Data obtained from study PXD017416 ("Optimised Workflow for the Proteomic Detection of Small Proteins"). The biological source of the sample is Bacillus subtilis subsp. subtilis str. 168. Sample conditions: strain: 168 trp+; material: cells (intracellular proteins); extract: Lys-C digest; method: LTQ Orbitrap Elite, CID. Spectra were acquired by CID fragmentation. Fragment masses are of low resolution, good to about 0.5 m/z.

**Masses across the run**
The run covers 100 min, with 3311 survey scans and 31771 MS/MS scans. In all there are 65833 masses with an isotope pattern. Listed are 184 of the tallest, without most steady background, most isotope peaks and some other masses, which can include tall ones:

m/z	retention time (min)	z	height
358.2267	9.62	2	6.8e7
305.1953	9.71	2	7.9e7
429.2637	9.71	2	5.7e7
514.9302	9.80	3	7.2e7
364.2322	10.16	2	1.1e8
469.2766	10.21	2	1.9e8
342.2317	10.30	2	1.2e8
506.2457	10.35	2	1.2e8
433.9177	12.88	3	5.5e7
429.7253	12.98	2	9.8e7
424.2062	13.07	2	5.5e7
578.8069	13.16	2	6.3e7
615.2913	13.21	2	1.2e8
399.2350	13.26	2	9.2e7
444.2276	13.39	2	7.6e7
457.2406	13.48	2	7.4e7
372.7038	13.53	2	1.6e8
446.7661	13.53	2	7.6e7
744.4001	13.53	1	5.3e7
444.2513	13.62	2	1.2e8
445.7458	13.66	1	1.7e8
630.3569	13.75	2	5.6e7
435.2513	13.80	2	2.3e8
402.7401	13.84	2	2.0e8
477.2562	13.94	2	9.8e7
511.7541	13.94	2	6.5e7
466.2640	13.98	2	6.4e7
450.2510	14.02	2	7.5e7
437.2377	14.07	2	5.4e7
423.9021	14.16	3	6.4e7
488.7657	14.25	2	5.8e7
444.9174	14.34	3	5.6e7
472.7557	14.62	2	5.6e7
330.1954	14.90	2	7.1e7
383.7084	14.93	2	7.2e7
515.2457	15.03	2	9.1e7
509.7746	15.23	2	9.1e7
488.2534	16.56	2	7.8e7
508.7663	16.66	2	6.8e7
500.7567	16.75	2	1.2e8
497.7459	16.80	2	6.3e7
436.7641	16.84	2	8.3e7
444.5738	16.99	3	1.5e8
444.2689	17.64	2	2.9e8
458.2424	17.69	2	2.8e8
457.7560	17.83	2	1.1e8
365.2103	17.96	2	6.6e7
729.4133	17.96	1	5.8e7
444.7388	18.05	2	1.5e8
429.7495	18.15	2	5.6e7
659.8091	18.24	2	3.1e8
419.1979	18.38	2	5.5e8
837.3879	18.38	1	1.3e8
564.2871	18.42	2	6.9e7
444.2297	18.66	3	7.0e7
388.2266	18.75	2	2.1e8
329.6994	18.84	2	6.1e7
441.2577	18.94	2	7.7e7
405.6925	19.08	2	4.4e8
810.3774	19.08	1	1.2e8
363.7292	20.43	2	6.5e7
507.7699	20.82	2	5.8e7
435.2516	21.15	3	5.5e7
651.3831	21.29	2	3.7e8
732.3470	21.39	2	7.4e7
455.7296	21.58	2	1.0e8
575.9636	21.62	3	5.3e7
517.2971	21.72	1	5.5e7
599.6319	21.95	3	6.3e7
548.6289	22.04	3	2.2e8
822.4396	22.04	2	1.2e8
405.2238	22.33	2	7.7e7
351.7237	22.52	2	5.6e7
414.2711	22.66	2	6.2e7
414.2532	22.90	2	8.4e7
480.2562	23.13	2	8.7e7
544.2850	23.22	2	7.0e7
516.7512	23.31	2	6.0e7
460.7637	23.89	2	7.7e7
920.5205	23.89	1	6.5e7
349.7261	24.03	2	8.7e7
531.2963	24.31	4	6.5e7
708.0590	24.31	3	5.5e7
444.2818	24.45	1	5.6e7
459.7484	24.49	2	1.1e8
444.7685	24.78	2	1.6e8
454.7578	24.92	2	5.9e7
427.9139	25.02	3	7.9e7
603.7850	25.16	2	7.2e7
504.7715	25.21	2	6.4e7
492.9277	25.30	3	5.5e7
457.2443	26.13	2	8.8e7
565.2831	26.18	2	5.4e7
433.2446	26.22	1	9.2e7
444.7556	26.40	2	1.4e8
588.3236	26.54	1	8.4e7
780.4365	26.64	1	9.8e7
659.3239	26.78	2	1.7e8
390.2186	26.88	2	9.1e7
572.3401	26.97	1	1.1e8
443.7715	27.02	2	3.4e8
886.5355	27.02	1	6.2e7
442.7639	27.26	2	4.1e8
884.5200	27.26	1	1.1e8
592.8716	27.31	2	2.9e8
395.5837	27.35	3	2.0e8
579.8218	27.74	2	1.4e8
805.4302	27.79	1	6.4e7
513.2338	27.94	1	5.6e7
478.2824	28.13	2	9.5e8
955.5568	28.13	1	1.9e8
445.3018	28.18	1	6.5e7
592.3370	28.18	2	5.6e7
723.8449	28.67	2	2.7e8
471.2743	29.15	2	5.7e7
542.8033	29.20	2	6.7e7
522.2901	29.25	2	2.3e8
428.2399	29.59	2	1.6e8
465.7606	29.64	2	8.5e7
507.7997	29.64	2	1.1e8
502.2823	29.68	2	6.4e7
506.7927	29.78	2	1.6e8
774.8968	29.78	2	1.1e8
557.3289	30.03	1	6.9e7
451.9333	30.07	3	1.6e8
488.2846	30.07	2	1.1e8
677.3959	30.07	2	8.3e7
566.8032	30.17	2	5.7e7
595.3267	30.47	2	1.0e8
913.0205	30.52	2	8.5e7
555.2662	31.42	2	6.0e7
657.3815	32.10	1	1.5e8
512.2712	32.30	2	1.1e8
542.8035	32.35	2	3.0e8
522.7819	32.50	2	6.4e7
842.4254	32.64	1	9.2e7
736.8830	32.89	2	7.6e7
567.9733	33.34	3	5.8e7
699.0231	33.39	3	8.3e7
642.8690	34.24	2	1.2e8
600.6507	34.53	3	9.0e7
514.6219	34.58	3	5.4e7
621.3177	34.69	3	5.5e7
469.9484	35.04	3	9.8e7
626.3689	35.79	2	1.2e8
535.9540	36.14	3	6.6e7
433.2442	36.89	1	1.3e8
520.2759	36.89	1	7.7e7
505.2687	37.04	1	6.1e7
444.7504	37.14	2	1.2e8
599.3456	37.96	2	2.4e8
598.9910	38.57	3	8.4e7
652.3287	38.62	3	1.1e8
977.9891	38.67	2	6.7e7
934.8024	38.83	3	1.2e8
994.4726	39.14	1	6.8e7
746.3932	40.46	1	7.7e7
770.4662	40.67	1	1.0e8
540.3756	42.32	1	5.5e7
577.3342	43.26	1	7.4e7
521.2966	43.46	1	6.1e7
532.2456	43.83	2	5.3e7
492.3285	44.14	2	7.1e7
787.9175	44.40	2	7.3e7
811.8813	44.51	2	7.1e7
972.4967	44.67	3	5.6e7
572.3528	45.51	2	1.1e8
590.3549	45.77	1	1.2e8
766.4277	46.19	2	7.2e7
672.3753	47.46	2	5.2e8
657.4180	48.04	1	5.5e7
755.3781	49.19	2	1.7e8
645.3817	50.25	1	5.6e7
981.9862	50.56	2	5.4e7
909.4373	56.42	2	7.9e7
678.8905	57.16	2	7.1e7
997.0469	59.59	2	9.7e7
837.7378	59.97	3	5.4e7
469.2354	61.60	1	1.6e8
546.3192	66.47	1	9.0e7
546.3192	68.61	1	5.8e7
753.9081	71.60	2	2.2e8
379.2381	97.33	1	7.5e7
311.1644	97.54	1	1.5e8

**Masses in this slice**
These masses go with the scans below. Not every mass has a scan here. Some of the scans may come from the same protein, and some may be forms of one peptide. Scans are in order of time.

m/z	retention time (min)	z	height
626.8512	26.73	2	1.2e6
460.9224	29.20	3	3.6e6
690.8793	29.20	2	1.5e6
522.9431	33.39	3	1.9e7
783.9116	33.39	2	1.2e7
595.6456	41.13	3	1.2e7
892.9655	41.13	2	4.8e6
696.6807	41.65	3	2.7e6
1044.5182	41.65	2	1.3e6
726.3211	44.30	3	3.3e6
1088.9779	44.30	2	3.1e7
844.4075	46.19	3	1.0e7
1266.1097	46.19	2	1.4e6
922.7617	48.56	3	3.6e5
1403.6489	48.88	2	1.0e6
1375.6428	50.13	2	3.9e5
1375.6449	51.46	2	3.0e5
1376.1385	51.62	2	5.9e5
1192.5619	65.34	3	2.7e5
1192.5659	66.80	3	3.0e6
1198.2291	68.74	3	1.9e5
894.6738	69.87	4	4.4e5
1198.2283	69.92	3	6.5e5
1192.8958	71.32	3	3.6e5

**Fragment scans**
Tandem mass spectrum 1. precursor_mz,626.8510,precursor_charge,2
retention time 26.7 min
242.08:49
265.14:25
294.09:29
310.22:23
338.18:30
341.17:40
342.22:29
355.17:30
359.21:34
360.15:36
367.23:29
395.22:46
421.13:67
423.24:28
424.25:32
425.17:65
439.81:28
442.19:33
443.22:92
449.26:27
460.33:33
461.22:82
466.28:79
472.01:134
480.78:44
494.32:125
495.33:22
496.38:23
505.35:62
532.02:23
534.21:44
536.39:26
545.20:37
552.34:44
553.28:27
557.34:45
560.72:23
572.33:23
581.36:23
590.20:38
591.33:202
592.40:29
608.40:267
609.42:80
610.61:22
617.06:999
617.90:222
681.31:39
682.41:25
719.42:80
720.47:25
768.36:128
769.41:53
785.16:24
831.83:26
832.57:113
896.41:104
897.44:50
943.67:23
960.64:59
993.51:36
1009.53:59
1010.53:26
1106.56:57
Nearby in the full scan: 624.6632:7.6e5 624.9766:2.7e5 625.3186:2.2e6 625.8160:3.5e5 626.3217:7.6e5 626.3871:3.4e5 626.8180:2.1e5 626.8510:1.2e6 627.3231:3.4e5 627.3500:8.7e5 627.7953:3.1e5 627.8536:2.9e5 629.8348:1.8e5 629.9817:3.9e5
Peptide call: YEQLKPSFIK - very strong
Source protein: Protein YukE (yukE, C0SP85)
Fragment ions: 591.33: y5, 472.01: y8-H2O++, 494.32: y4, 832.57: y7, 719.42: y6, 421.13: b3, 960.64: y8, 1106.56: b9, 480.78: y8++, 534.21: b4, 993.51: b8, 592.40: y5 13C, 265.14: a2, 720.47: y6 13C, 495.33: y4 13C

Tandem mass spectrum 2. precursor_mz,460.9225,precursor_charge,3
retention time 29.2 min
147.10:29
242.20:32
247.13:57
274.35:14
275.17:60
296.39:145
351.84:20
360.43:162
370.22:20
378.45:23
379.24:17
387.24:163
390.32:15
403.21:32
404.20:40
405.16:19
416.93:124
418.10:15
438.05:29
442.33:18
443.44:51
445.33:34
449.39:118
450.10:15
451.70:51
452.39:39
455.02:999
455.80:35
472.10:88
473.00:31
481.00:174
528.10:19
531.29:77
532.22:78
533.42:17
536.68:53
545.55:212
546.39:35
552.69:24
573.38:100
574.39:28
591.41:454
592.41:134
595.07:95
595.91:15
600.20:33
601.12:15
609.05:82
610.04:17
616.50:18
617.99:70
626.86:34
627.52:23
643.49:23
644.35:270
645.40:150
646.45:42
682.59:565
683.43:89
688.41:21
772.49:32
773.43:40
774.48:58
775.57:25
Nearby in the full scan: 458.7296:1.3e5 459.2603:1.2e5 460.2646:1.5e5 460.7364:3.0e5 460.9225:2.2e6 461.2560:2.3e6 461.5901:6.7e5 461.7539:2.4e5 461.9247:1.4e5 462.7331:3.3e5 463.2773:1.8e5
Peptide call: QYEQLKPSFIK - very strong
Source protein: Protein YukE (yukE, C0SP85)
Fragment ions: 455.02: precursor-H2O+++, 591.41: y5, 644.35: b5-H2O, 545.55: y9++, 481.00: y8++, 360.43: y6++, 645.40: b5-H2O 13C, 296.39: y5++, 592.41: y5 13C, 416.93: y7++, 573.38: y5-H2O, 609.05: b10-H2O++, 532.22: b4-NH3, 531.29: b4-H2O, 404.20: b3-NH3, 626.86: y10++, 403.21: b3-H2O, 242.20: y2-H2O, 147.10: y1, 574.39: y5-H2O 13C, 533.42: b4-NH3 13C

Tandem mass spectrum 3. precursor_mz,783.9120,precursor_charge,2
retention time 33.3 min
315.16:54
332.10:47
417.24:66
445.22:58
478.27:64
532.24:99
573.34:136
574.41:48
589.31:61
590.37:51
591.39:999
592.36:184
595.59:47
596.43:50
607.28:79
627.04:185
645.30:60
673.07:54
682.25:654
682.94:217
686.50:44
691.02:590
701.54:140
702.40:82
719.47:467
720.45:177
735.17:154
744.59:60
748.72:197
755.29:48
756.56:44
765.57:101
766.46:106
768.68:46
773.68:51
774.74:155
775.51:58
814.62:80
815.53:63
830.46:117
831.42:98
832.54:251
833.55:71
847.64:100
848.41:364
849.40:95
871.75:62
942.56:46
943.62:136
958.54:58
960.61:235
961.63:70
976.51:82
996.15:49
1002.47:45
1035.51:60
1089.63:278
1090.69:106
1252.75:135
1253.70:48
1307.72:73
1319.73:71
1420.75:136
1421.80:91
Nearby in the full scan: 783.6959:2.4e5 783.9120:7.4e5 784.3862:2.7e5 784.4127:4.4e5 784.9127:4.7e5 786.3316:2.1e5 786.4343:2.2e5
Relative to scan 1, this peptide measures about 314.12 Da heavier. Recurring here: scan 1's y5, y6, y7 and y8. Shifted by that mass: scan 1's b4 to 848.41 (b7 here), b8 to 1307.72 (b11 here), b9 to 1420.75 (b12 here).
Peptide call: ADQYEQLKPSFIK - very strong
Source protein: Protein YukE (yukE, C0SP85)
Fragment ions: 591.39: y5, 691.02: y11++, 719.47: y6, 848.41: b7, 1089.63: y9, 832.54: y7, 960.61: y8, 748.72: y12++, 627.04: y10++, 592.36: y5 13C, 720.45: y6 13C, 774.74: precursor-H2O++, 701.54: y6-H2O, 573.34: y5-H2O, 1420.75: b12, 943.62: y8-NH3, 1252.75: y10, 830.46: b7-H2O, 1090.69: y9 13C, 849.40: b7 13C, 1421.80: b12 13C, 976.51: b8, 814.62: y7-H2O, 607.28: b5, 1307.72: b11, 833.55: y7 13C, 961.63: y8 13C, 478.27: b4, 589.31: b5-H2O, 958.54: b8-H2O, 315.16: b3, 1253.70: y10 13C, 942.56: y8-H2O

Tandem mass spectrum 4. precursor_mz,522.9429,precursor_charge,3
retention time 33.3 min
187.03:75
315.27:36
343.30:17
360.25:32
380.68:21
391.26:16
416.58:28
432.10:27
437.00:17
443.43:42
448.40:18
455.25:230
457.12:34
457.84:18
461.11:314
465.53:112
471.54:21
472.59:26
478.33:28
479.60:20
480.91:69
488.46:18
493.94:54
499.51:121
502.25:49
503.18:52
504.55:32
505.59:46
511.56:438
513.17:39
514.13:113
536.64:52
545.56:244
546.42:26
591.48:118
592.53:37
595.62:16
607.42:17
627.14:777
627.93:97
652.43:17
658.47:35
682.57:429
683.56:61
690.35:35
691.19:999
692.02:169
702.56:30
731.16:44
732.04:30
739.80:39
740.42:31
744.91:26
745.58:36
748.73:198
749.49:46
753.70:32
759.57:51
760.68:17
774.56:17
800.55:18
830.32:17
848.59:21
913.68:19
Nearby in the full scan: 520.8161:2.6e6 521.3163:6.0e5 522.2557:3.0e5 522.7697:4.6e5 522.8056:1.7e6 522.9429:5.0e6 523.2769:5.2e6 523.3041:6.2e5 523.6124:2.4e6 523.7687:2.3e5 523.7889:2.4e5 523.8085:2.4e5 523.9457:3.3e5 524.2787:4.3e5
The same neutral mass as scan 3, in a different charge state and at about the same time. Recurring here: scan 3's b4, y5, y10++, y11++ and y12++.
Peptide call: ADQYEQLKPSFIK - very strong
Source protein: Protein YukE (yukE, C0SP85)
Fragment ions: 691.19: y11++, 627.14: y10++, 461.11: y11+++ or b4-NH3, 545.56: y9++, 455.25: y11-H2O+++ or y11-NH3+++, 748.73: y12++, 499.51: y12+++, 591.48: y5, 187.03: b2, 480.91: y8++, 592.53: y5 13C, 360.25: y6++, 478.33: b4

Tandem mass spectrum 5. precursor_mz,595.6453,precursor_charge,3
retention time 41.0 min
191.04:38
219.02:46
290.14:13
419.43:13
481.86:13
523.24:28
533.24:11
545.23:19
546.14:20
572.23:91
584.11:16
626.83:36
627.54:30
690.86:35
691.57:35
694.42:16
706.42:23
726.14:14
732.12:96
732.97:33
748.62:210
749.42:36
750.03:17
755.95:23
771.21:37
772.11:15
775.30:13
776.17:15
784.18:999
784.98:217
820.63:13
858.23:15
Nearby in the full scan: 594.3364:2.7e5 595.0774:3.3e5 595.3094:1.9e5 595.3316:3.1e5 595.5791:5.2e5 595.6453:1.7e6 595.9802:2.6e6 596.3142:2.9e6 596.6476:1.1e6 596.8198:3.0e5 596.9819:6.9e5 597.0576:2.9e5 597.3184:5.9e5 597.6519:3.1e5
Against scan 3, the neutral mass is about 218.10 Da heavier. Recurring here: scan 3's y10++, y11++ and y12++.
Peptide call: AFADQYEQLKPSFIK - strong
Source protein: Protein YukE (yukE, C0SP85)
Fragment ions: 784.18: y13++, 748.62: y12++, 572.23: y14+++, 219.02: b2, 191.04: a2, 626.83: y10++, 690.86: y11++, 523.24: y13+++

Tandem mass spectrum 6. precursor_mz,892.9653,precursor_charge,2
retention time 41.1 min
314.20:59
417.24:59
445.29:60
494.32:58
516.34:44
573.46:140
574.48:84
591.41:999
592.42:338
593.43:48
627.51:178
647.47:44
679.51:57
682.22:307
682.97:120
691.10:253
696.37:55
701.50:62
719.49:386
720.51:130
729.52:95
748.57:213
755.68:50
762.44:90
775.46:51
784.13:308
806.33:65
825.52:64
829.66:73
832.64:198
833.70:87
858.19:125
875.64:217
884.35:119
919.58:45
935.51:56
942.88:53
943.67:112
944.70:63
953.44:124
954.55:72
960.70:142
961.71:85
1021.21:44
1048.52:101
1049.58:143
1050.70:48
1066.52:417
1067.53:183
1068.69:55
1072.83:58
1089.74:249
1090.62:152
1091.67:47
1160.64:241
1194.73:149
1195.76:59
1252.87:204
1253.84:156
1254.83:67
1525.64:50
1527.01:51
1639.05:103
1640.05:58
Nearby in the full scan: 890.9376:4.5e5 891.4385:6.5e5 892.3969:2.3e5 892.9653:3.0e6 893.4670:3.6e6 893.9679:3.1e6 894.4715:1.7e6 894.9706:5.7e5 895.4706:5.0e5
Same neutral mass as scan 5, in a different charge state and at about the same time. Shared peaks include that scan's y11++, y12++ and y13++.
Peptide call: AFADQYEQLKPSFIK - very strong
Source protein: Protein YukE (yukE, C0SP85)
Fragment ions: 591.41: y5, 1066.52: b9, 719.49: y6, 592.42: y5 13C, 784.13: y13++, 682.22: y11-H2O++, 691.10: y11++, 1089.74: y9, 748.57: y12++, 1252.87: y10, 832.64: y7, 1067.53: b9 13C, 1253.84: y10 13C, 1090.62: y9 13C, 1194.73: b10, 1049.58: b9-NH3, 960.70: y8, 573.46: y5-H2O, 720.51: y6 13C, 953.44: b8, 884.35: precursor-H2O++, 943.67: y8-NH3, 1639.05: b14, 1048.52: b9-H2O, 833.70: y7 13C, 961.71: y8 13C, 954.55: b8 13C, 825.52: b7, 944.70: y8-NH3 13C, 701.50: y6-H2O, 1195.76: b10 13C, 494.32: y4, 1640.05: b14 13C, 1072.83: y9-NH3, 679.51: b6-NH3, 935.51: b8-H2O, 696.37: b6, 1525.64: b13, 1050.70: b9-NH3 13C, 516.34: b5-NH3

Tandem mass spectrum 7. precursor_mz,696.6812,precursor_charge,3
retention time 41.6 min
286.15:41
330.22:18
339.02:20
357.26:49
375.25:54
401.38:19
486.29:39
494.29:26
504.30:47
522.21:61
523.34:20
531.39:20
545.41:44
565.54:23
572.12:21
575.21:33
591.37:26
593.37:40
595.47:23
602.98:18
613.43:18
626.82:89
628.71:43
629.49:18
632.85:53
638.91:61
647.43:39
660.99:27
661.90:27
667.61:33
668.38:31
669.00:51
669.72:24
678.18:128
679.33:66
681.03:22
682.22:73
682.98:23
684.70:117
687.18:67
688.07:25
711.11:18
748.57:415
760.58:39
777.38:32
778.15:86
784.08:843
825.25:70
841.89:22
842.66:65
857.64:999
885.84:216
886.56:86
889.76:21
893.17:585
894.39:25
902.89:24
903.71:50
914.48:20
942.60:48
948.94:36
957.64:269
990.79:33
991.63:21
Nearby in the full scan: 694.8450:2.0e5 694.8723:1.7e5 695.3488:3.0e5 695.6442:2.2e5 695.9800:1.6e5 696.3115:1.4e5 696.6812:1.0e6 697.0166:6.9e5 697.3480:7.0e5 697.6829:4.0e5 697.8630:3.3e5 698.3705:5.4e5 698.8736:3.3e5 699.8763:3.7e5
Compared with scan 6, the neutral mass is about 303.11 Da heavier. Recurring here: scan 6's y4, y5, y12++ and y13++.
Peptide call: SSEAFADQYEQLKPSFIK - very strong
Source protein: Protein YukE (yukE, C0SP85)
Fragment ions: 857.64: y14++, 784.08: y13++, 893.17: y15++, 748.57: y12++, 957.64: y16++, 626.82: y10++, 522.21: b5, 375.25: b4, 942.60: y8-H2O, 545.41: y9++, 286.15: b3-H2O, 593.37: b6, 575.21: b6-H2O, 494.29: y4, 591.37: y5, 523.34: b5 13C

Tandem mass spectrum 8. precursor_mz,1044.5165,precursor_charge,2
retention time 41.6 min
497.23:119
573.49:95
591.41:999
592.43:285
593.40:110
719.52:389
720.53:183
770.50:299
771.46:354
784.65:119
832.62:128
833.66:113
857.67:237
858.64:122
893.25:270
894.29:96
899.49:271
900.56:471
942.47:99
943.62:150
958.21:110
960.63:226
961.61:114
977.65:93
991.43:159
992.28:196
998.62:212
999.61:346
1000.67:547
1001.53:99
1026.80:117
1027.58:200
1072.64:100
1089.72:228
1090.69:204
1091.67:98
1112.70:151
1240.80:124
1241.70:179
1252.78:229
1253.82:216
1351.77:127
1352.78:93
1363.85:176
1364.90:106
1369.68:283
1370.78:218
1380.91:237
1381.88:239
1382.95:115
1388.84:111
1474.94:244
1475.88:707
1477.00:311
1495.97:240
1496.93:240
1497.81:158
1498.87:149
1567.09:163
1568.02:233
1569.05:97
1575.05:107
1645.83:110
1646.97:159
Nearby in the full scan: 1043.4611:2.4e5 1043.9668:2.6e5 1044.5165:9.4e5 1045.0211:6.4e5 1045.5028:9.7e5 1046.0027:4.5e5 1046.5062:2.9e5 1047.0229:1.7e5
Same neutral mass as scan 7, at another charge and at about the same time. Shared peaks include that scan's y5, y14++ and y15++.
Peptide call: SSEAFADQYEQLKPSFIK - very strong
Source protein: Protein YukE (yukE, C0SP85)
Fragment ions: 591.41: y5, 719.52: y6, 999.61: b9, 592.43: y5 13C, 1369.68: b12, 893.25: y15++, 1495.97: y12, 1496.93: y12 13C, 1381.88: y11 13C, 857.67: y14++, 1380.91: y11, 1252.78: y10, 1089.72: y9, 960.63: y8, 1370.78: b12 13C, 1253.82: y10 13C, 720.53: y6 13C, 1363.85: y11-NH3, 943.62: y8-NH3, 832.62: y7, 961.61: y8 13C, 1364.90: y11-NH3 13C, 1072.64: y9-NH3

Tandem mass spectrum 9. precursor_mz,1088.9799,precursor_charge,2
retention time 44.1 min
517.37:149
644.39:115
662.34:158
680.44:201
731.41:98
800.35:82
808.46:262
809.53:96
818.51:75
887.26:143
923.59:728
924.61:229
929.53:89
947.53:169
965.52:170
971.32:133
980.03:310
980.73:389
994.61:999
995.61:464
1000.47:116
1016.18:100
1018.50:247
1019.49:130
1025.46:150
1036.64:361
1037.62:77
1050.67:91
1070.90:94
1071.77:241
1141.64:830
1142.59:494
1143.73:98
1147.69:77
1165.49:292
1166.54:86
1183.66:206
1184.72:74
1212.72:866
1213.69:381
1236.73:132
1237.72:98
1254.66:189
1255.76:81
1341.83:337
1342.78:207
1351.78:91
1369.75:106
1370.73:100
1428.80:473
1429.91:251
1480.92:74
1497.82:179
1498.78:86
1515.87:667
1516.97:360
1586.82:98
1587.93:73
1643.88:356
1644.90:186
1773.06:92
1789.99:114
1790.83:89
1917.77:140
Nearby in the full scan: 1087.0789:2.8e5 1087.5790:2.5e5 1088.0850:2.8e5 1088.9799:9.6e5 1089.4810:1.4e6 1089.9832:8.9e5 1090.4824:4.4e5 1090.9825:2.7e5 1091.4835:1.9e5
Peptide call: SMWEGASSEAFADQYEQLK - very strong
Source protein: Protein YukE (yukE, C0SP85)
Fragment ions: 994.61: y8, 1212.72: y10, 1141.64: y9, 923.59: y7, 1515.87: y13, 1142.59: y9 13C, 1428.80: y12, 995.61: y8 13C, 1213.69: y10 13C, 1036.64: b10 or y18-H2O++, 1516.97: y13 13C, 1643.88: y15, 1341.83: y11, 980.03: y17++, 808.46: y6 or a8, 1429.91: y12 13C, 1018.50: b10-H2O, 924.61: y7 13C, 1342.78: y11 13C, 1183.66: b11, 680.44: y5, 1254.66: b12, 1644.90: y15 13C, 1497.82: b14 or y13-H2O, 965.52: b9, 947.53: b9-H2O, 662.34: b6, 517.37: y4, 887.26: y16++, 1917.77: b17, 1236.73: b12-H2O, 1019.49: b10-H2O 13C, 644.39: b6-H2O, 1369.75: b13, 1370.73: b13 13C, 1237.72: b12-H2O 13C, 731.41: b7-H2O, 1586.82: y14, 1773.06: y16, 1255.76: b12 13C, 818.51: b8-H2O, 1184.72: b11 13C, 1587.93: y14 13C

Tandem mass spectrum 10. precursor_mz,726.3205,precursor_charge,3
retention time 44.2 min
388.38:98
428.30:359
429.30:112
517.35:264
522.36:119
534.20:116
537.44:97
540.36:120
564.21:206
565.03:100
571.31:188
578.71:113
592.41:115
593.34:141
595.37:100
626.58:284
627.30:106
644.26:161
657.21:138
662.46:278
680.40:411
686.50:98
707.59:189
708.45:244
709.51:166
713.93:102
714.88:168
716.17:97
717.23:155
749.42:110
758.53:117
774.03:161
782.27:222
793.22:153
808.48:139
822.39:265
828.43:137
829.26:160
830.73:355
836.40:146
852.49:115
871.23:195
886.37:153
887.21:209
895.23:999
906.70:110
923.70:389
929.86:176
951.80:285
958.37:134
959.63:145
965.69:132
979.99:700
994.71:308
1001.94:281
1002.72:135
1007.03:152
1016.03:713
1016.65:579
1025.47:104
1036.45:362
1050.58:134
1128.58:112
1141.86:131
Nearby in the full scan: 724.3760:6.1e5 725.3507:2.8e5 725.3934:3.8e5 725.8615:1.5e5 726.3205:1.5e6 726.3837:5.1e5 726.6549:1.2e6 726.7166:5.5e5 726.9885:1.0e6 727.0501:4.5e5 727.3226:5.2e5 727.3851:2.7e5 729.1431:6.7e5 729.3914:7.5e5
The same neutral mass as scan 9, at another charge and at about the same time. Shared peaks include that scan's y4, y5, y7, y8, y9, y16++ and y17++.
Peptide call: SMWEGASSEAFADQYEQLK - very strong
Source protein: Protein YukE (yukE, C0SP85)
Fragment ions: 895.23: b16++, 1016.03: b18++, 979.99: y17++, 680.40: y5, 923.70: y7, 1036.45: b10, 830.73: b15++, 994.71: y8, 662.46: b6 or y5-H2O, 517.35: y4, 887.21: y16++, 571.31: y9++, 714.88: y12++, 644.26: b6-H2O, 836.40: b8, 959.63: b17++, 808.48: y6, 1141.86: y9, 758.53: y13++, 534.20: b4, 592.41: b11++, 749.42: b7 or b14++, 388.38: y3

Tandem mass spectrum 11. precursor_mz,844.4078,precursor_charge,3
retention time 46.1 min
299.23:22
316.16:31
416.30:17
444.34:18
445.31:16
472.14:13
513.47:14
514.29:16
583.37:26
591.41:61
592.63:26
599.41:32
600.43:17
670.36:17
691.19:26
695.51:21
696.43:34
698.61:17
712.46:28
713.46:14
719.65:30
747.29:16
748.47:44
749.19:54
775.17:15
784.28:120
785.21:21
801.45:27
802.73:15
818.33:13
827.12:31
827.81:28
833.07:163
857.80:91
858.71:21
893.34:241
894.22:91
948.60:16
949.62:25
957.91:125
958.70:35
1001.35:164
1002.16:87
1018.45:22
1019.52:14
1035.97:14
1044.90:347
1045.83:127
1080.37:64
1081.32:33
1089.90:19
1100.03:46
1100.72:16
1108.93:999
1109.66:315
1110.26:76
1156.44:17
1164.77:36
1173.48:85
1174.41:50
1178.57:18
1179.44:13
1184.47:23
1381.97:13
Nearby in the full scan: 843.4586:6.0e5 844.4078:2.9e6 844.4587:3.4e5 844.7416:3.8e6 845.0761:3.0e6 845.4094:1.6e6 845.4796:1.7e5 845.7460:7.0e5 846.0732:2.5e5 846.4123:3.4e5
Compared with scan 7, the neutral mass is about 443.18 Da heavier. Shared peaks include that scan's y5, y12++, y13++, y14++, y15++ and y16++.
Peptide call: WEGASSEAFADQYEQLKPSFIK - very strong
Source protein: Protein YukE (yukE, C0SP85)
Fragment ions: 1108.93: y20++, 1044.90: y18++, 893.34: y15++, 1001.35: y17++, 957.91: y16++, 784.28: y13++, 857.80: y14++, 1173.48: y21++, 1080.37: y19++, 591.41: y5, 748.47: y12++, 316.16: b2, 1018.45: b10-H2O, 1019.52: b10-H2O 13C

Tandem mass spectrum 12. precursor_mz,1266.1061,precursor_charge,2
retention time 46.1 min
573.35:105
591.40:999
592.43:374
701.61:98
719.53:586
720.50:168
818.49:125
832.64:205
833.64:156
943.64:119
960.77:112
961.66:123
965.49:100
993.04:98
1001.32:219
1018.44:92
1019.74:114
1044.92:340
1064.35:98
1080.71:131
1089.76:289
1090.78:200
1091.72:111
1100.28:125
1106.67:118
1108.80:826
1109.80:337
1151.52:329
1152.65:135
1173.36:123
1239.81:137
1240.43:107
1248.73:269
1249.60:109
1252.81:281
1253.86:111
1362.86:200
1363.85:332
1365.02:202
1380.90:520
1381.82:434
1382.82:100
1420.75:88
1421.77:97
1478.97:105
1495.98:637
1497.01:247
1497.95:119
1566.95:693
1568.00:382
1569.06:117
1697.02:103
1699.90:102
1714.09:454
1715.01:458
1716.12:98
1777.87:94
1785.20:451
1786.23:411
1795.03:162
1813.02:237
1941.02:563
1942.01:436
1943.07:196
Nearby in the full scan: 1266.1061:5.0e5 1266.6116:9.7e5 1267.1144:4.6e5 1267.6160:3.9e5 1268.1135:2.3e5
The same neutral mass as scan 11, at another charge and at about the same time. The peaks in common include that scan's y5, y17++, y18++, y20++ and y21++.
Peptide call: WEGASSEAFADQYEQLKPSFIK - very strong
Source protein: Protein YukE (yukE, C0SP85)
Fragment ions: 591.40: y5, 1108.80: y20++, 1566.95: y13, 1495.98: y12, 719.53: y6, 1941.02: b17, 1380.90: y11, 1715.01: y14 13C, 1714.09: y14, 1785.20: y15, 1942.01: b17 13C, 1381.82: y11 13C, 1786.23: y15 13C, 1568.00: y13 13C, 592.43: y5 13C, 1044.92: y18++, 1151.52: b11, 1089.76: y9, 1252.81: y10, 1497.01: y12 13C, 1813.02: b16, 1001.32: y17++, 832.64: y7, 1362.86: y11-H2O, 1090.78: y9 13C, 720.50: y6 13C, 1795.03: b16-H2O, 1152.65: b11 13C, 818.49: b8, 1173.36: y21++, 943.64: y8-NH3, 960.77: y8, 1253.86: y10 13C, 1478.97: y12-NH3, 1697.02: y14-NH3, 1699.90: b15, 965.49: b9, 701.61: y6-H2O, 1018.44: b10-H2O

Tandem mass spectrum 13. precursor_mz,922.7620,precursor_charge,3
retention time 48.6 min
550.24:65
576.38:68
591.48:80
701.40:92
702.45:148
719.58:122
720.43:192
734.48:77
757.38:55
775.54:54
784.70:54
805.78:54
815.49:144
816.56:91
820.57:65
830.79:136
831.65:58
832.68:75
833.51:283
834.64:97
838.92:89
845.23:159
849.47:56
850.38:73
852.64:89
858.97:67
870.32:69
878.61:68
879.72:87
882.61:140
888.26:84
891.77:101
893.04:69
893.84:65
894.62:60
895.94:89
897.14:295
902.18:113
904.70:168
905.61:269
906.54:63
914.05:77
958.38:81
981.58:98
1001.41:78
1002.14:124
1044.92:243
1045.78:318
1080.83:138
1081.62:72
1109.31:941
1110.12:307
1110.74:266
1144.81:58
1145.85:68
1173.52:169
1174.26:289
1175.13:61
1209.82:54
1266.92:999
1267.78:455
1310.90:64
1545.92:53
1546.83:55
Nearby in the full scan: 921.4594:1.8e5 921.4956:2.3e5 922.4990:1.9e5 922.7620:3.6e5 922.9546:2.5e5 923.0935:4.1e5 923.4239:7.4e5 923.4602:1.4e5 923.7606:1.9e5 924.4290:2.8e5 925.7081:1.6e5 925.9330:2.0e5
Compared with scan 11, this peptide measures about 235.06 Da heavier. Recurring here: scan 11's y5, y13++, y16++, y17++, y18++, y19++, y20++ and y21++.
Peptide call: SM[Oxidation]WEGASSEAFADQYEQ[Deamidated]LKPSFIK - moderate; SM[Oxidation]WEGASSEAFADQ[Deamidated]YEQLKPSFIK - very weak
Source protein: Protein YukE (yukE, C0SP85)
Fragment ions (best match): 1266.92: y22++, 1109.31: y20++, 1044.92: y18++, 1173.52: y21++, 702.45: y6-NH3, 815.49: y7-NH3, 1080.83: y19++, 719.58: y6, 981.58: b9, 701.40: y6-H2O, 816.56: y7-NH3 13C, 838.92: b15++, 958.38: y16++, 591.48: y5, 1001.41: y17++, 832.68: y7, 550.24: b4, 1310.90: b23++, 757.38: b14++, 775.54: y13-H2O++, 784.70: y13++

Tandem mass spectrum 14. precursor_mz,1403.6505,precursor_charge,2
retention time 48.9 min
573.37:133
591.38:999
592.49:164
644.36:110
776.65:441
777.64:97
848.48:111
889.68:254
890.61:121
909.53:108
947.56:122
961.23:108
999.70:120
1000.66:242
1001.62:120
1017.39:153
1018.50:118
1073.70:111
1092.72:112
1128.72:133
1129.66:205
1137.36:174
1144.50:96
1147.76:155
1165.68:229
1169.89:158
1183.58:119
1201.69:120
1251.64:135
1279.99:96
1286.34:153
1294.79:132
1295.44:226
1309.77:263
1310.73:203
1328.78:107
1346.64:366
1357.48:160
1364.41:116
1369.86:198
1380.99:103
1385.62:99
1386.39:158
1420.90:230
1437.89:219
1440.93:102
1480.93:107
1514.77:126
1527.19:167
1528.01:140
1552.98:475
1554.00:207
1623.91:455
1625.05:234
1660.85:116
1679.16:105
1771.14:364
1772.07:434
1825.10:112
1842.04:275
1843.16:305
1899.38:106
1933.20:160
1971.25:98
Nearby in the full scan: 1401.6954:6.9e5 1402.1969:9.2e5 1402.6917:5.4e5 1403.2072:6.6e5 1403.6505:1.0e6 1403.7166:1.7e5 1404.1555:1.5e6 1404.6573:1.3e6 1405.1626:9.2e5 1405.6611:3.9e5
Relative to scan 9, the neutral mass is about 629.34 Da heavier. The peaks in common include that scan's b11. Moved by the same mass: scan 9's y5 to 1309.77 (y10 here), y7 to 1552.98 (y12 here), y8 to 1623.91 (y13 here), y9 to 1771.14 (y14 here), y10 to 1842.04 (y15 here).
Peptide call: SMWEGASSEAFADQYEQLK[Carbamidomethyl]PSFIK - moderate
Source protein: Protein YukE (yukE, C0SP85), if the peptide is right
Fragment ions: 591.38: b5 or y5, 1552.98: y12, 1623.91: y13, 776.65: y6, 1771.14: y14, 1843.16: y15 13C, 1842.04: y15, 1309.77: y10, 889.68: y7, 1000.66: y8-NH3, 1625.05: y13 13C, 1420.90: y11-NH3, 1165.68: b11-H2O, 1437.89: y11, 1554.00: y12 13C, 1129.66: y9-NH3, 1310.73: y10 13C, 1137.36: y20++, 573.37: b5-H2O or y5-H2O, 1294.79: y22++, 947.56: b9-H2O, 890.61: y7 13C, 999.70: y8-H2O, 1001.62: y8-NH3 13C, 1201.69: y21++, 1183.58: b11, 1660.85: b15, 1825.10: y15-NH3, 644.36: b6-H2O, 1971.25: y16, 777.64: y6 13C

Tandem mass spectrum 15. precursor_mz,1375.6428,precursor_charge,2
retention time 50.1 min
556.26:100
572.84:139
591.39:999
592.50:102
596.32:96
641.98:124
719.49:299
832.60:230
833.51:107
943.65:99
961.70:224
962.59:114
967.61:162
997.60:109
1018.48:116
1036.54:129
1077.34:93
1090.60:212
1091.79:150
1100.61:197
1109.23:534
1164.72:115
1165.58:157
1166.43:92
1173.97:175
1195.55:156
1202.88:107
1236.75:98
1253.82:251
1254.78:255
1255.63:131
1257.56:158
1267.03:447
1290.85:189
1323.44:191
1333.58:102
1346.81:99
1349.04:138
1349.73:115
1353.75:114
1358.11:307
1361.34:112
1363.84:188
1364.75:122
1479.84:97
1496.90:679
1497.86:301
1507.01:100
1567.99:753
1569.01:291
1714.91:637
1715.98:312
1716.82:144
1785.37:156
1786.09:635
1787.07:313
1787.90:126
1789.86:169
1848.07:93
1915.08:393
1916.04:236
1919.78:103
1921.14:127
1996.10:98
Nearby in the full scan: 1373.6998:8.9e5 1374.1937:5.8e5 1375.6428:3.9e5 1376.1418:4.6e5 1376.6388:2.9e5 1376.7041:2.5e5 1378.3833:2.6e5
Relative to scan 12, the neutral mass is about 219.07 Da heavier. The peaks in common include that scan's y6, y7 and y20++. Moved by the same mass: scan 12's y12 to 1714.91 (y14 here), y13 to 1786.09 (y15 here).
Peptide call: SMWEGASSEAFADQYEQ[Deamidated]LKPSFIK - strong
Source protein: Protein YukE (yukE, C0SP85)
Fragment ions: 591.39: b5 or y5, 1567.99: y13, 1496.90: y12, 1714.91: y14, 1786.09: y15, 1109.23: y20++, 1267.03: y22++, 1915.08: y16, 1787.07: y15 13C, 1715.98: y14 13C, 1497.86: y12 13C, 719.49: y6, 1569.01: y13 13C, 1254.78: b12, 1253.82: y10, 1916.04: y16 13C, 832.60: y7, 961.70: y8, 1090.60: y9, 1363.84: y11-H2O, 1173.97: y21++, 1789.86: b16, 1165.58: b11-H2O, 1091.79: y9 13C, 1255.63: b12 13C, 1036.54: b10, 1364.75: y11-H2O 13C, 1018.48: b10-H2O, 962.59: y8 13C, 833.51: y7 13C, 943.65: y8-H2O, 1236.75: y10-NH3 or b12-H2O, 1479.84: y12-NH3 or b14-H2O, 1166.43: b11-H2O 13C

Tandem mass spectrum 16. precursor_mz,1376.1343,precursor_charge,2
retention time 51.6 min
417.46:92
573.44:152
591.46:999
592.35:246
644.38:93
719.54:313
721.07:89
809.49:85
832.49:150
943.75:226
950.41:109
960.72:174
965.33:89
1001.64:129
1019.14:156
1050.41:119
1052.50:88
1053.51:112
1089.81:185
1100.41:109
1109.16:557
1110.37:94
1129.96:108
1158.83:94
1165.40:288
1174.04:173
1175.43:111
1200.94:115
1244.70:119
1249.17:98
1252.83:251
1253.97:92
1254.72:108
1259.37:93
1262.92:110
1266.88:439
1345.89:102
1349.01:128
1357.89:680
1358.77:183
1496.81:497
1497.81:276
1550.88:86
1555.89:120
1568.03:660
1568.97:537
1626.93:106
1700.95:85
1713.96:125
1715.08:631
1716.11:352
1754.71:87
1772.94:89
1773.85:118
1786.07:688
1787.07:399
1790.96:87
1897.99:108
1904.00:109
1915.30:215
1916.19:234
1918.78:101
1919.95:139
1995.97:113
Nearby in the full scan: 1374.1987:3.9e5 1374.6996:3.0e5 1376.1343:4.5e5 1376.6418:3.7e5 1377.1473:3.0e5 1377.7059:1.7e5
Peptide call: SMWEGASSEAFADQ[Deamidated]YEQLKPSFIK with an M+1 precursor - strong
Source protein: Protein YukE (yukE, C0SP85)
Fragment ions: 591.46: y5 or b5, 1786.07: y15, 1568.03: y13, 1715.08: y14, 1109.16: y20++, 1568.97: y13 13C, 1496.81: y12, 1266.88: y22++, 1787.07: y15 13C, 1716.11: y14 13C, 719.54: y6, 1497.81: y12 13C, 1252.83: y10, 1916.19: y16 13C, 943.75: y8-NH3, 1915.30: y16, 1089.81: y9, 960.72: y8, 1174.04: y21++, 573.44: b5-H2O or y5-H2O, 832.49: y7, 1919.95: b17 13C, 1001.64: y17++, 1773.85: b16-NH3, 1897.99: y16-NH3, 1254.72: b12, 1918.78: b17, 644.38: b6-H2O, 1253.97: y10 13C, 965.33: b9, 1772.94: b16-H2O, 1790.96: b16, 1550.88: y13-NH3

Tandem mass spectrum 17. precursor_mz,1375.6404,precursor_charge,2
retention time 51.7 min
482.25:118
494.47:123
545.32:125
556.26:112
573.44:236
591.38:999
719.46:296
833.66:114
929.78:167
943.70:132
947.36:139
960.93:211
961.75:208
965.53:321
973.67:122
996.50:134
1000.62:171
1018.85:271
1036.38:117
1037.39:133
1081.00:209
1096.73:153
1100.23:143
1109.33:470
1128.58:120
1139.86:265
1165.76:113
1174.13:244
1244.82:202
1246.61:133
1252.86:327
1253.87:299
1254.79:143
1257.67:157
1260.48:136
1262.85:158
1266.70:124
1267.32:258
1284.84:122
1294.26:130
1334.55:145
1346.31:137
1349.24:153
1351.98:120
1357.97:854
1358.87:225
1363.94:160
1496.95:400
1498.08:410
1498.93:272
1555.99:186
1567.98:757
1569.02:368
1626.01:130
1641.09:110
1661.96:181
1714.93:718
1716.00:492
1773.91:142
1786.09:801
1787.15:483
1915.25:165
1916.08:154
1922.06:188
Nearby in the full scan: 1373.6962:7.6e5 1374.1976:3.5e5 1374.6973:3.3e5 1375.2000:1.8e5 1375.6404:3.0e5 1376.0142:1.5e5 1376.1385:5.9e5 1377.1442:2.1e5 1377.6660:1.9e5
The same precursor as scan 15, but 2 min later. A modification may sit on another residue here, which would move the fragments between the two sites. Shared peaks include that scan's y6, y12, y13, y14, y15, y16, y20++ and y22++.
Peptide call: SMWEGASSEAFADQ[Deamidated]YEQLKPSFIK - moderate; SMWEGASSEAFADQYEQ[Deamidated]LKPSFIK - very weak
Source protein: Protein YukE (yukE, C0SP85)
Fragment ions (best match): 591.38: b5 or y5, 1786.09: y15, 1567.98: y13, 1714.93: y14, 1716.00: y14 13C, 1787.15: y15 13C, 1109.33: y20++, 1498.08: y12 13C, 1496.95: y12, 1569.02: y13 13C, 1252.86: y10, 965.53: b9, 1253.87: y10 13C, 719.46: y6, 573.44: b5-H2O or y5-H2O, 960.93: y8, 1661.96: b15, 1915.25: y16, 1363.94: y11-H2O, 1916.08: y16 13C, 1773.91: b16-NH3, 947.36: b9-H2O, 943.70: y8-NH3, 1266.70: y22++, 494.47: y4, 1036.38: b10 or y18-H2O++, 1165.76: b11-H2O

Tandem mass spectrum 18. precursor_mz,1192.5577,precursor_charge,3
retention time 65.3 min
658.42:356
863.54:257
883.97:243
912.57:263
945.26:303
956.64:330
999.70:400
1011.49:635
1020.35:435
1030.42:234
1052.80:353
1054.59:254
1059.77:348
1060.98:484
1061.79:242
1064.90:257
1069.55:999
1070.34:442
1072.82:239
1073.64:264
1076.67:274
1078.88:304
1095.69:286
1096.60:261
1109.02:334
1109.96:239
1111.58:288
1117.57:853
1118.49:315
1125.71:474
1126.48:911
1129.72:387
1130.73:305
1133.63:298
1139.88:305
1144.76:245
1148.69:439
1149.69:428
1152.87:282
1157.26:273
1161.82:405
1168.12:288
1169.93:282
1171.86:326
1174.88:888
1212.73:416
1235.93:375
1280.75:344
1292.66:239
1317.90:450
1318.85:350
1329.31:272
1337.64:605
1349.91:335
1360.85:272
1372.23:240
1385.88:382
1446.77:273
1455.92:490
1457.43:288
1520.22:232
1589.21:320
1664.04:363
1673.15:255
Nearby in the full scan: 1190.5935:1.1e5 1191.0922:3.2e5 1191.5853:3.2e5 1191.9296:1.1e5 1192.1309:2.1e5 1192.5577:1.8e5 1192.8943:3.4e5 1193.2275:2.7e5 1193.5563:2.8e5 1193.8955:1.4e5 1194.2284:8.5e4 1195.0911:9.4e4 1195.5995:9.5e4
Peptide call: MSDLLQDVNQQLDQTAN[Deamidated]TLESTDQDIANQIRG - very weak; MSDLLQDVNQQLDQTANTLESTDQ[Deamidated]DIANQIRG - very weak; MSDLLQDVNQQLDQ[Deamidated]TANTLESTDQDIANQIRG - very weak; MSDLLQDVNQQ[Deamidated]LDQTANTLESTDQDIANQIRG - very weak
Source protein: Protein YukE (yukE, C0SP85), if the peptide is right
Fragment ions (best match): 1337.64: y24++, 1317.90: y12, 1129.72: y10, 1385.88: b12, 1664.04: b30-H2O++, 658.42: y6, 1318.85: y12 13C, 1280.75: y23++, 1130.73: y10 13C, 1111.58: y10-H2O, 1152.87: y21++, 1446.77: y13, 1673.15: b30++, 1144.76: b10

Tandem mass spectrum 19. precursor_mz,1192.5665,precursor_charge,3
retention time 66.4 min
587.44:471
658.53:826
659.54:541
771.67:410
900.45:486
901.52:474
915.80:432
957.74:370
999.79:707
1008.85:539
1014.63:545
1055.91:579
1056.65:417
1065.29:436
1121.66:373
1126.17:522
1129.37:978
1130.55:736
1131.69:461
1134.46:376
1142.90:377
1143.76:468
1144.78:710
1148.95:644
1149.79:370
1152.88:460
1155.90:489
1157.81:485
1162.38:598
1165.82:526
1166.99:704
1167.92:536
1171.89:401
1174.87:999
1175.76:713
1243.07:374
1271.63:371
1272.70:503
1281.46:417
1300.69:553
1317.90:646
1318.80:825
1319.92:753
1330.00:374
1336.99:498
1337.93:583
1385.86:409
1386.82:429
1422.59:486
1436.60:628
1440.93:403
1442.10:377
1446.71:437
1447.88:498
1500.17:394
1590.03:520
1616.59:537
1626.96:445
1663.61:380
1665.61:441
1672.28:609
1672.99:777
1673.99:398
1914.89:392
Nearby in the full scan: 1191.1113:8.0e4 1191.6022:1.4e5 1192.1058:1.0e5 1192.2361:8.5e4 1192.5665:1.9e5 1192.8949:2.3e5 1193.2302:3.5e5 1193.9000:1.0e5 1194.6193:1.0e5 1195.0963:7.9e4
Peptide call: MSDLLQDVNQQLDQTANTLESTDQDIANQIRG with an M+1 precursor - weak; MSDLLQDVNQQLDQ[Deamidated]TANTLESTDQDIANQIRG - very weak; MSDLLQDVNQQLDQTAN[Deamidated]TLESTDQDIANQIRG - very weak; MSDLLQDVNQQLDQTANTLESTDQ[Deamidated]DIANQIRG - very weak
Source protein: Protein YukE (yukE, C0SP85), if the peptide is right
Fragment ions (best match): 658.53: y6, 1144.78: b10, 1317.90: y12, 1672.28: b30++, 1014.63: y9, 1008.85: b18++, 1272.70: b11, 587.44: y5, 1446.71: y13, 1065.29: b19++, 1386.82: y25++, 1281.46: b23++, 771.67: y7, 1385.86: b12, 1914.89: b17

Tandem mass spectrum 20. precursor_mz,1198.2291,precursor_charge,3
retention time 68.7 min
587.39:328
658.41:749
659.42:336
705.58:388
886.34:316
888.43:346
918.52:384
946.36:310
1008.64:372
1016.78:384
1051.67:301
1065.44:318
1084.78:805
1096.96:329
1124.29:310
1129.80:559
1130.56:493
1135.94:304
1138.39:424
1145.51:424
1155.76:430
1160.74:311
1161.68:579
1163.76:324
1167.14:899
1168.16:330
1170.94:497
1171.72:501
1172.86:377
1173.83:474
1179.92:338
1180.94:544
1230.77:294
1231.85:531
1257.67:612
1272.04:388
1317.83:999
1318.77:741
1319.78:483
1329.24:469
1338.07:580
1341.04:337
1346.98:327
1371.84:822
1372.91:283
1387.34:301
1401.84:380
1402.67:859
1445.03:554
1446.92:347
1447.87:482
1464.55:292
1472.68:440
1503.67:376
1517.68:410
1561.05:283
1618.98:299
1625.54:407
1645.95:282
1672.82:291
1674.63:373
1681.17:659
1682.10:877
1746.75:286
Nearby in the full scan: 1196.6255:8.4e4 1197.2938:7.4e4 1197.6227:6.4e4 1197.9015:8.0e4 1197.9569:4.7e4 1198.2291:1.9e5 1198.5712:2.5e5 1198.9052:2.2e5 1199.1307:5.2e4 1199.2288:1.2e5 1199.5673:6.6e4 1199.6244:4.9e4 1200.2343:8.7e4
Peptide call: M[Oxidation]SDLLQDVNQQ[Deamidated]LDQTANTLESTDQ[Deamidated]DIANQIRG - very weak; M[Oxidation]SDLLQDVN[Deamidated]QQLDQTANTLESTDQ[Deamidated]DIANQIRG - very weak; M[Oxidation]SDLLQDVNQQLDQ[Deamidated]TANTLESTDQ[Deamidated]DIANQIRG - very weak; M[Oxidation]SDLLQDVNQ[Deamidated]QLDQTANTLESTDQ[Deamidated]DIANQIRG - very weak
Source protein: Protein YukE (yukE, C0SP85), if the peptide is right
Fragment ions (best match): 1402.67: b12, 658.41: y6, 1338.07: y24++, 1231.85: y11, 1447.87: y13, 1138.39: b20++, 1517.68: b13, 918.52: b8, 1503.67: b27++, 888.43: y16++, 659.42: y6 13C, 587.39: y5, 886.34: y8, 1160.74: b10, 1746.75: b15, 1561.05: b28++ or y14, 1645.95: b14

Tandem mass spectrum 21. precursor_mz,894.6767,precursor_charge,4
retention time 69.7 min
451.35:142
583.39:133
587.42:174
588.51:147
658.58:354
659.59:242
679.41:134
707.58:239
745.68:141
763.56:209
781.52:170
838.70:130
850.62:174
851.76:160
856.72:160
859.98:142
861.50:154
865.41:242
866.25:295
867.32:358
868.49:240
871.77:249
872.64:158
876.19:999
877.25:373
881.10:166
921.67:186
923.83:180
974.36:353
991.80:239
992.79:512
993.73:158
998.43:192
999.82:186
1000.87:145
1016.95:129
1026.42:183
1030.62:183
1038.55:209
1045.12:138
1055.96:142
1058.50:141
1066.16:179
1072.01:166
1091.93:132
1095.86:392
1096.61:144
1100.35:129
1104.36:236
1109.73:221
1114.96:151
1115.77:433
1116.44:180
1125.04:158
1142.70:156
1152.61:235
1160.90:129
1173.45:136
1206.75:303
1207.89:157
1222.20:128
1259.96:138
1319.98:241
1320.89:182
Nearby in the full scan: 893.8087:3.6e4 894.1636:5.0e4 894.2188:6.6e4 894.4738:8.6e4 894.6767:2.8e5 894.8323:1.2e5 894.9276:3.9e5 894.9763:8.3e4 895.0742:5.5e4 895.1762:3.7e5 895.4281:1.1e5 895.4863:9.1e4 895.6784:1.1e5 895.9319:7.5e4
Peptide call: MSDLLQDVNQQLDQTAN[Deamidated]TLESTDQDIANQIRG - weak; MSDLLQDVNQQLDQTANTLESTDQ[Deamidated]DIANQIRG - very weak
Source protein: Protein YukE (yukE, C0SP85), if the peptide is right
Fragment ions (best match): 1095.86: y20++, 658.58: y6, 974.36: y18++, 1152.61: y21++, 1038.55: y19++, 998.43: b9-H2O, 923.83: y17++, 587.42: y5, 1173.45: b21++

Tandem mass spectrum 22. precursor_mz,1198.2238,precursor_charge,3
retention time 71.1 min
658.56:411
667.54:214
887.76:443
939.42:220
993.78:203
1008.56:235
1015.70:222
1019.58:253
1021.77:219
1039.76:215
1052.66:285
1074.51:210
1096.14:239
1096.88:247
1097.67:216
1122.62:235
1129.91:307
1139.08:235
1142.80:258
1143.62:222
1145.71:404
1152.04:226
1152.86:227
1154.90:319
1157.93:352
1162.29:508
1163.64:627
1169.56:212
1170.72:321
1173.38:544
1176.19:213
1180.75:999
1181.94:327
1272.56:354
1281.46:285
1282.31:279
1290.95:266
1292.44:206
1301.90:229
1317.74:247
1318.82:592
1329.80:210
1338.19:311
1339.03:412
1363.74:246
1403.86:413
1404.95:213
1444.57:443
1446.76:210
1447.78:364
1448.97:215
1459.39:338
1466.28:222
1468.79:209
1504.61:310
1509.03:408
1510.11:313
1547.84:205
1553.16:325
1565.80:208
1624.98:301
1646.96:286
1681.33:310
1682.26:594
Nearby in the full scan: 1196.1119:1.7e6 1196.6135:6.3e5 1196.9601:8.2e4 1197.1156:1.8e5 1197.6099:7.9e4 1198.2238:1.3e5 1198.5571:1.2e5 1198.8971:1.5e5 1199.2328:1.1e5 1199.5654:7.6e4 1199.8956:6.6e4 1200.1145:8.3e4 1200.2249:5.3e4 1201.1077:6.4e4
Peptide call: none found

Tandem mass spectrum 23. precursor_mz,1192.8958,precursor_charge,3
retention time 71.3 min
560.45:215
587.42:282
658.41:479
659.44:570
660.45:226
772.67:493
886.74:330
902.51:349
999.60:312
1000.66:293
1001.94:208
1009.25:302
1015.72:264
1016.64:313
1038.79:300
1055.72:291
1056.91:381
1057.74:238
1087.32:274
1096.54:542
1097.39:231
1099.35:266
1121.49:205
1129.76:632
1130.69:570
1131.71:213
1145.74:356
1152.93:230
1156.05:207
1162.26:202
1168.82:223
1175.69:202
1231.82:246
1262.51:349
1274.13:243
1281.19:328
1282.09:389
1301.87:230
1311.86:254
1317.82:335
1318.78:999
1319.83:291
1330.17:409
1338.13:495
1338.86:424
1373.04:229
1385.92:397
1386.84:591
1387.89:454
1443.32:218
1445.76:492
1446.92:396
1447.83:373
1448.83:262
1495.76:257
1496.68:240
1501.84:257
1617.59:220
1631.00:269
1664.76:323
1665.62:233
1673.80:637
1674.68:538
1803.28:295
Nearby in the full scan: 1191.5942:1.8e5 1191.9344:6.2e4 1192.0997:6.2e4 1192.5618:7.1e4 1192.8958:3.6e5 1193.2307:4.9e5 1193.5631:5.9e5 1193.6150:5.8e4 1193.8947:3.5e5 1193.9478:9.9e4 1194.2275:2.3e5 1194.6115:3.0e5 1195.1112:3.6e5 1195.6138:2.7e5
Peptide call: MSDLLQDVNQQLDQTAN[Deamidated]TLESTDQ[Deamidated]DIANQIRG - very weak; MSDLLQDVNQQLDQ[Deamidated]TANTLESTDQ[Deamidated]DIANQIRG - very weak; MSDLLQDVNQQLDQ[Deamidated]TAN[Deamidated]TLESTDQDIANQIRG - very weak
Source protein: Protein YukE (yukE, C0SP85), if the peptide is right
Fragment ions (best match): 1318.78: y12, 1096.54: y20++, 1338.13: y24++, 658.41: y6, 1385.92: b12, 1056.91: b19-H2O++, 902.51: b8, 886.74: y8, 1281.19: y23++, 1016.64: b9, 1009.25: b18++, 1319.83: y12 13C, 587.42: y5, 1015.72: y9, 1495.76: b27++, 1231.82: y11, 1301.87: y12-NH3, 560.45: b5

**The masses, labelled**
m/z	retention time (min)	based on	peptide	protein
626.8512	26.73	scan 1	YEQLKPSFIK	yukE
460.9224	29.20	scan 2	QYEQLKPSFIK	yukE
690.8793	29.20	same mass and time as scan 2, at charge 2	QYEQLKPSFIK	yukE
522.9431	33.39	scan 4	ADQYEQLKPSFIK	yukE
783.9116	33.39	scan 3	ADQYEQLKPSFIK	yukE
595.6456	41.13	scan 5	AFADQYEQLKPSFIK	yukE
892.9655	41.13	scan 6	AFADQYEQLKPSFIK	yukE
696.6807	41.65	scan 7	SSEAFADQYEQLKPSFIK	yukE
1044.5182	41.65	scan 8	SSEAFADQYEQLKPSFIK	yukE
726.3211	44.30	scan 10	SMWEGASSEAFADQYEQLK	yukE
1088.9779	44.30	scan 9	SMWEGASSEAFADQYEQLK	yukE
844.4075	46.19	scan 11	WEGASSEAFADQYEQLKPSFIK	yukE
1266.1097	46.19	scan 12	WEGASSEAFADQYEQLKPSFIK	yukE
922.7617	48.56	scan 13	SM[Oxidation]WEGASSEAFADQYEQ[Deamidated]LKPSFIK (site uncertain)	yukE
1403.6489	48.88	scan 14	SMWEGASSEAFADQYEQLK[Carbamidomethyl]PSFIK (uncertain)	yukE, if the peptide is right
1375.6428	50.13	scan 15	SMWEGASSEAFADQYEQ[Deamidated]LKPSFIK	yukE
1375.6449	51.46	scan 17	SMWEGASSEAFADQ[Deamidated]YEQLKPSFIK (site uncertain)	yukE
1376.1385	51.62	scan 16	SMWEGASSEAFADQ[Deamidated]YEQLKPSFIK with an M+1 precursor	yukE
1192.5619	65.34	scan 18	MSDLLQDVNQQLDQTAN[Deamidated]TLESTDQDIANQIRG (only a guess)	yukE, if the peptide is right
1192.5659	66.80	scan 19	MSDLLQDVNQQLDQTANTLESTDQDIANQIRG with an M+1 precursor (only a guess)	yukE, if the peptide is right
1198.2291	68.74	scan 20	M[Oxidation]SDLLQDVNQQ[Deamidated]LDQTANTLESTDQ[Deamidated]DIANQIRG (only a guess)	yukE, if the peptide is right
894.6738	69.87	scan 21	MSDLLQDVNQQLDQTAN[Deamidated]TLESTDQDIANQIRG (uncertain)	yukE, if the peptide is right
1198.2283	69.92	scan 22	unlabelled	-
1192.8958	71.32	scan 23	MSDLLQDVNQQLDQTAN[Deamidated]TLESTDQ[Deamidated]DIANQIRG (only a guess)	yukE, if the peptide is right

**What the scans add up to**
- Scans 1, 2, 3, 4, 5, 6, 7, 8, 9, 10, 11, 12, 13, 15, 16 and 17: 8 peptides of Protein YukE (yukE, C0SP85). These scans cover residues 42-65 of its 97 residues. Scans 14, 18, 19, 20, 21 and 23 may belong here too.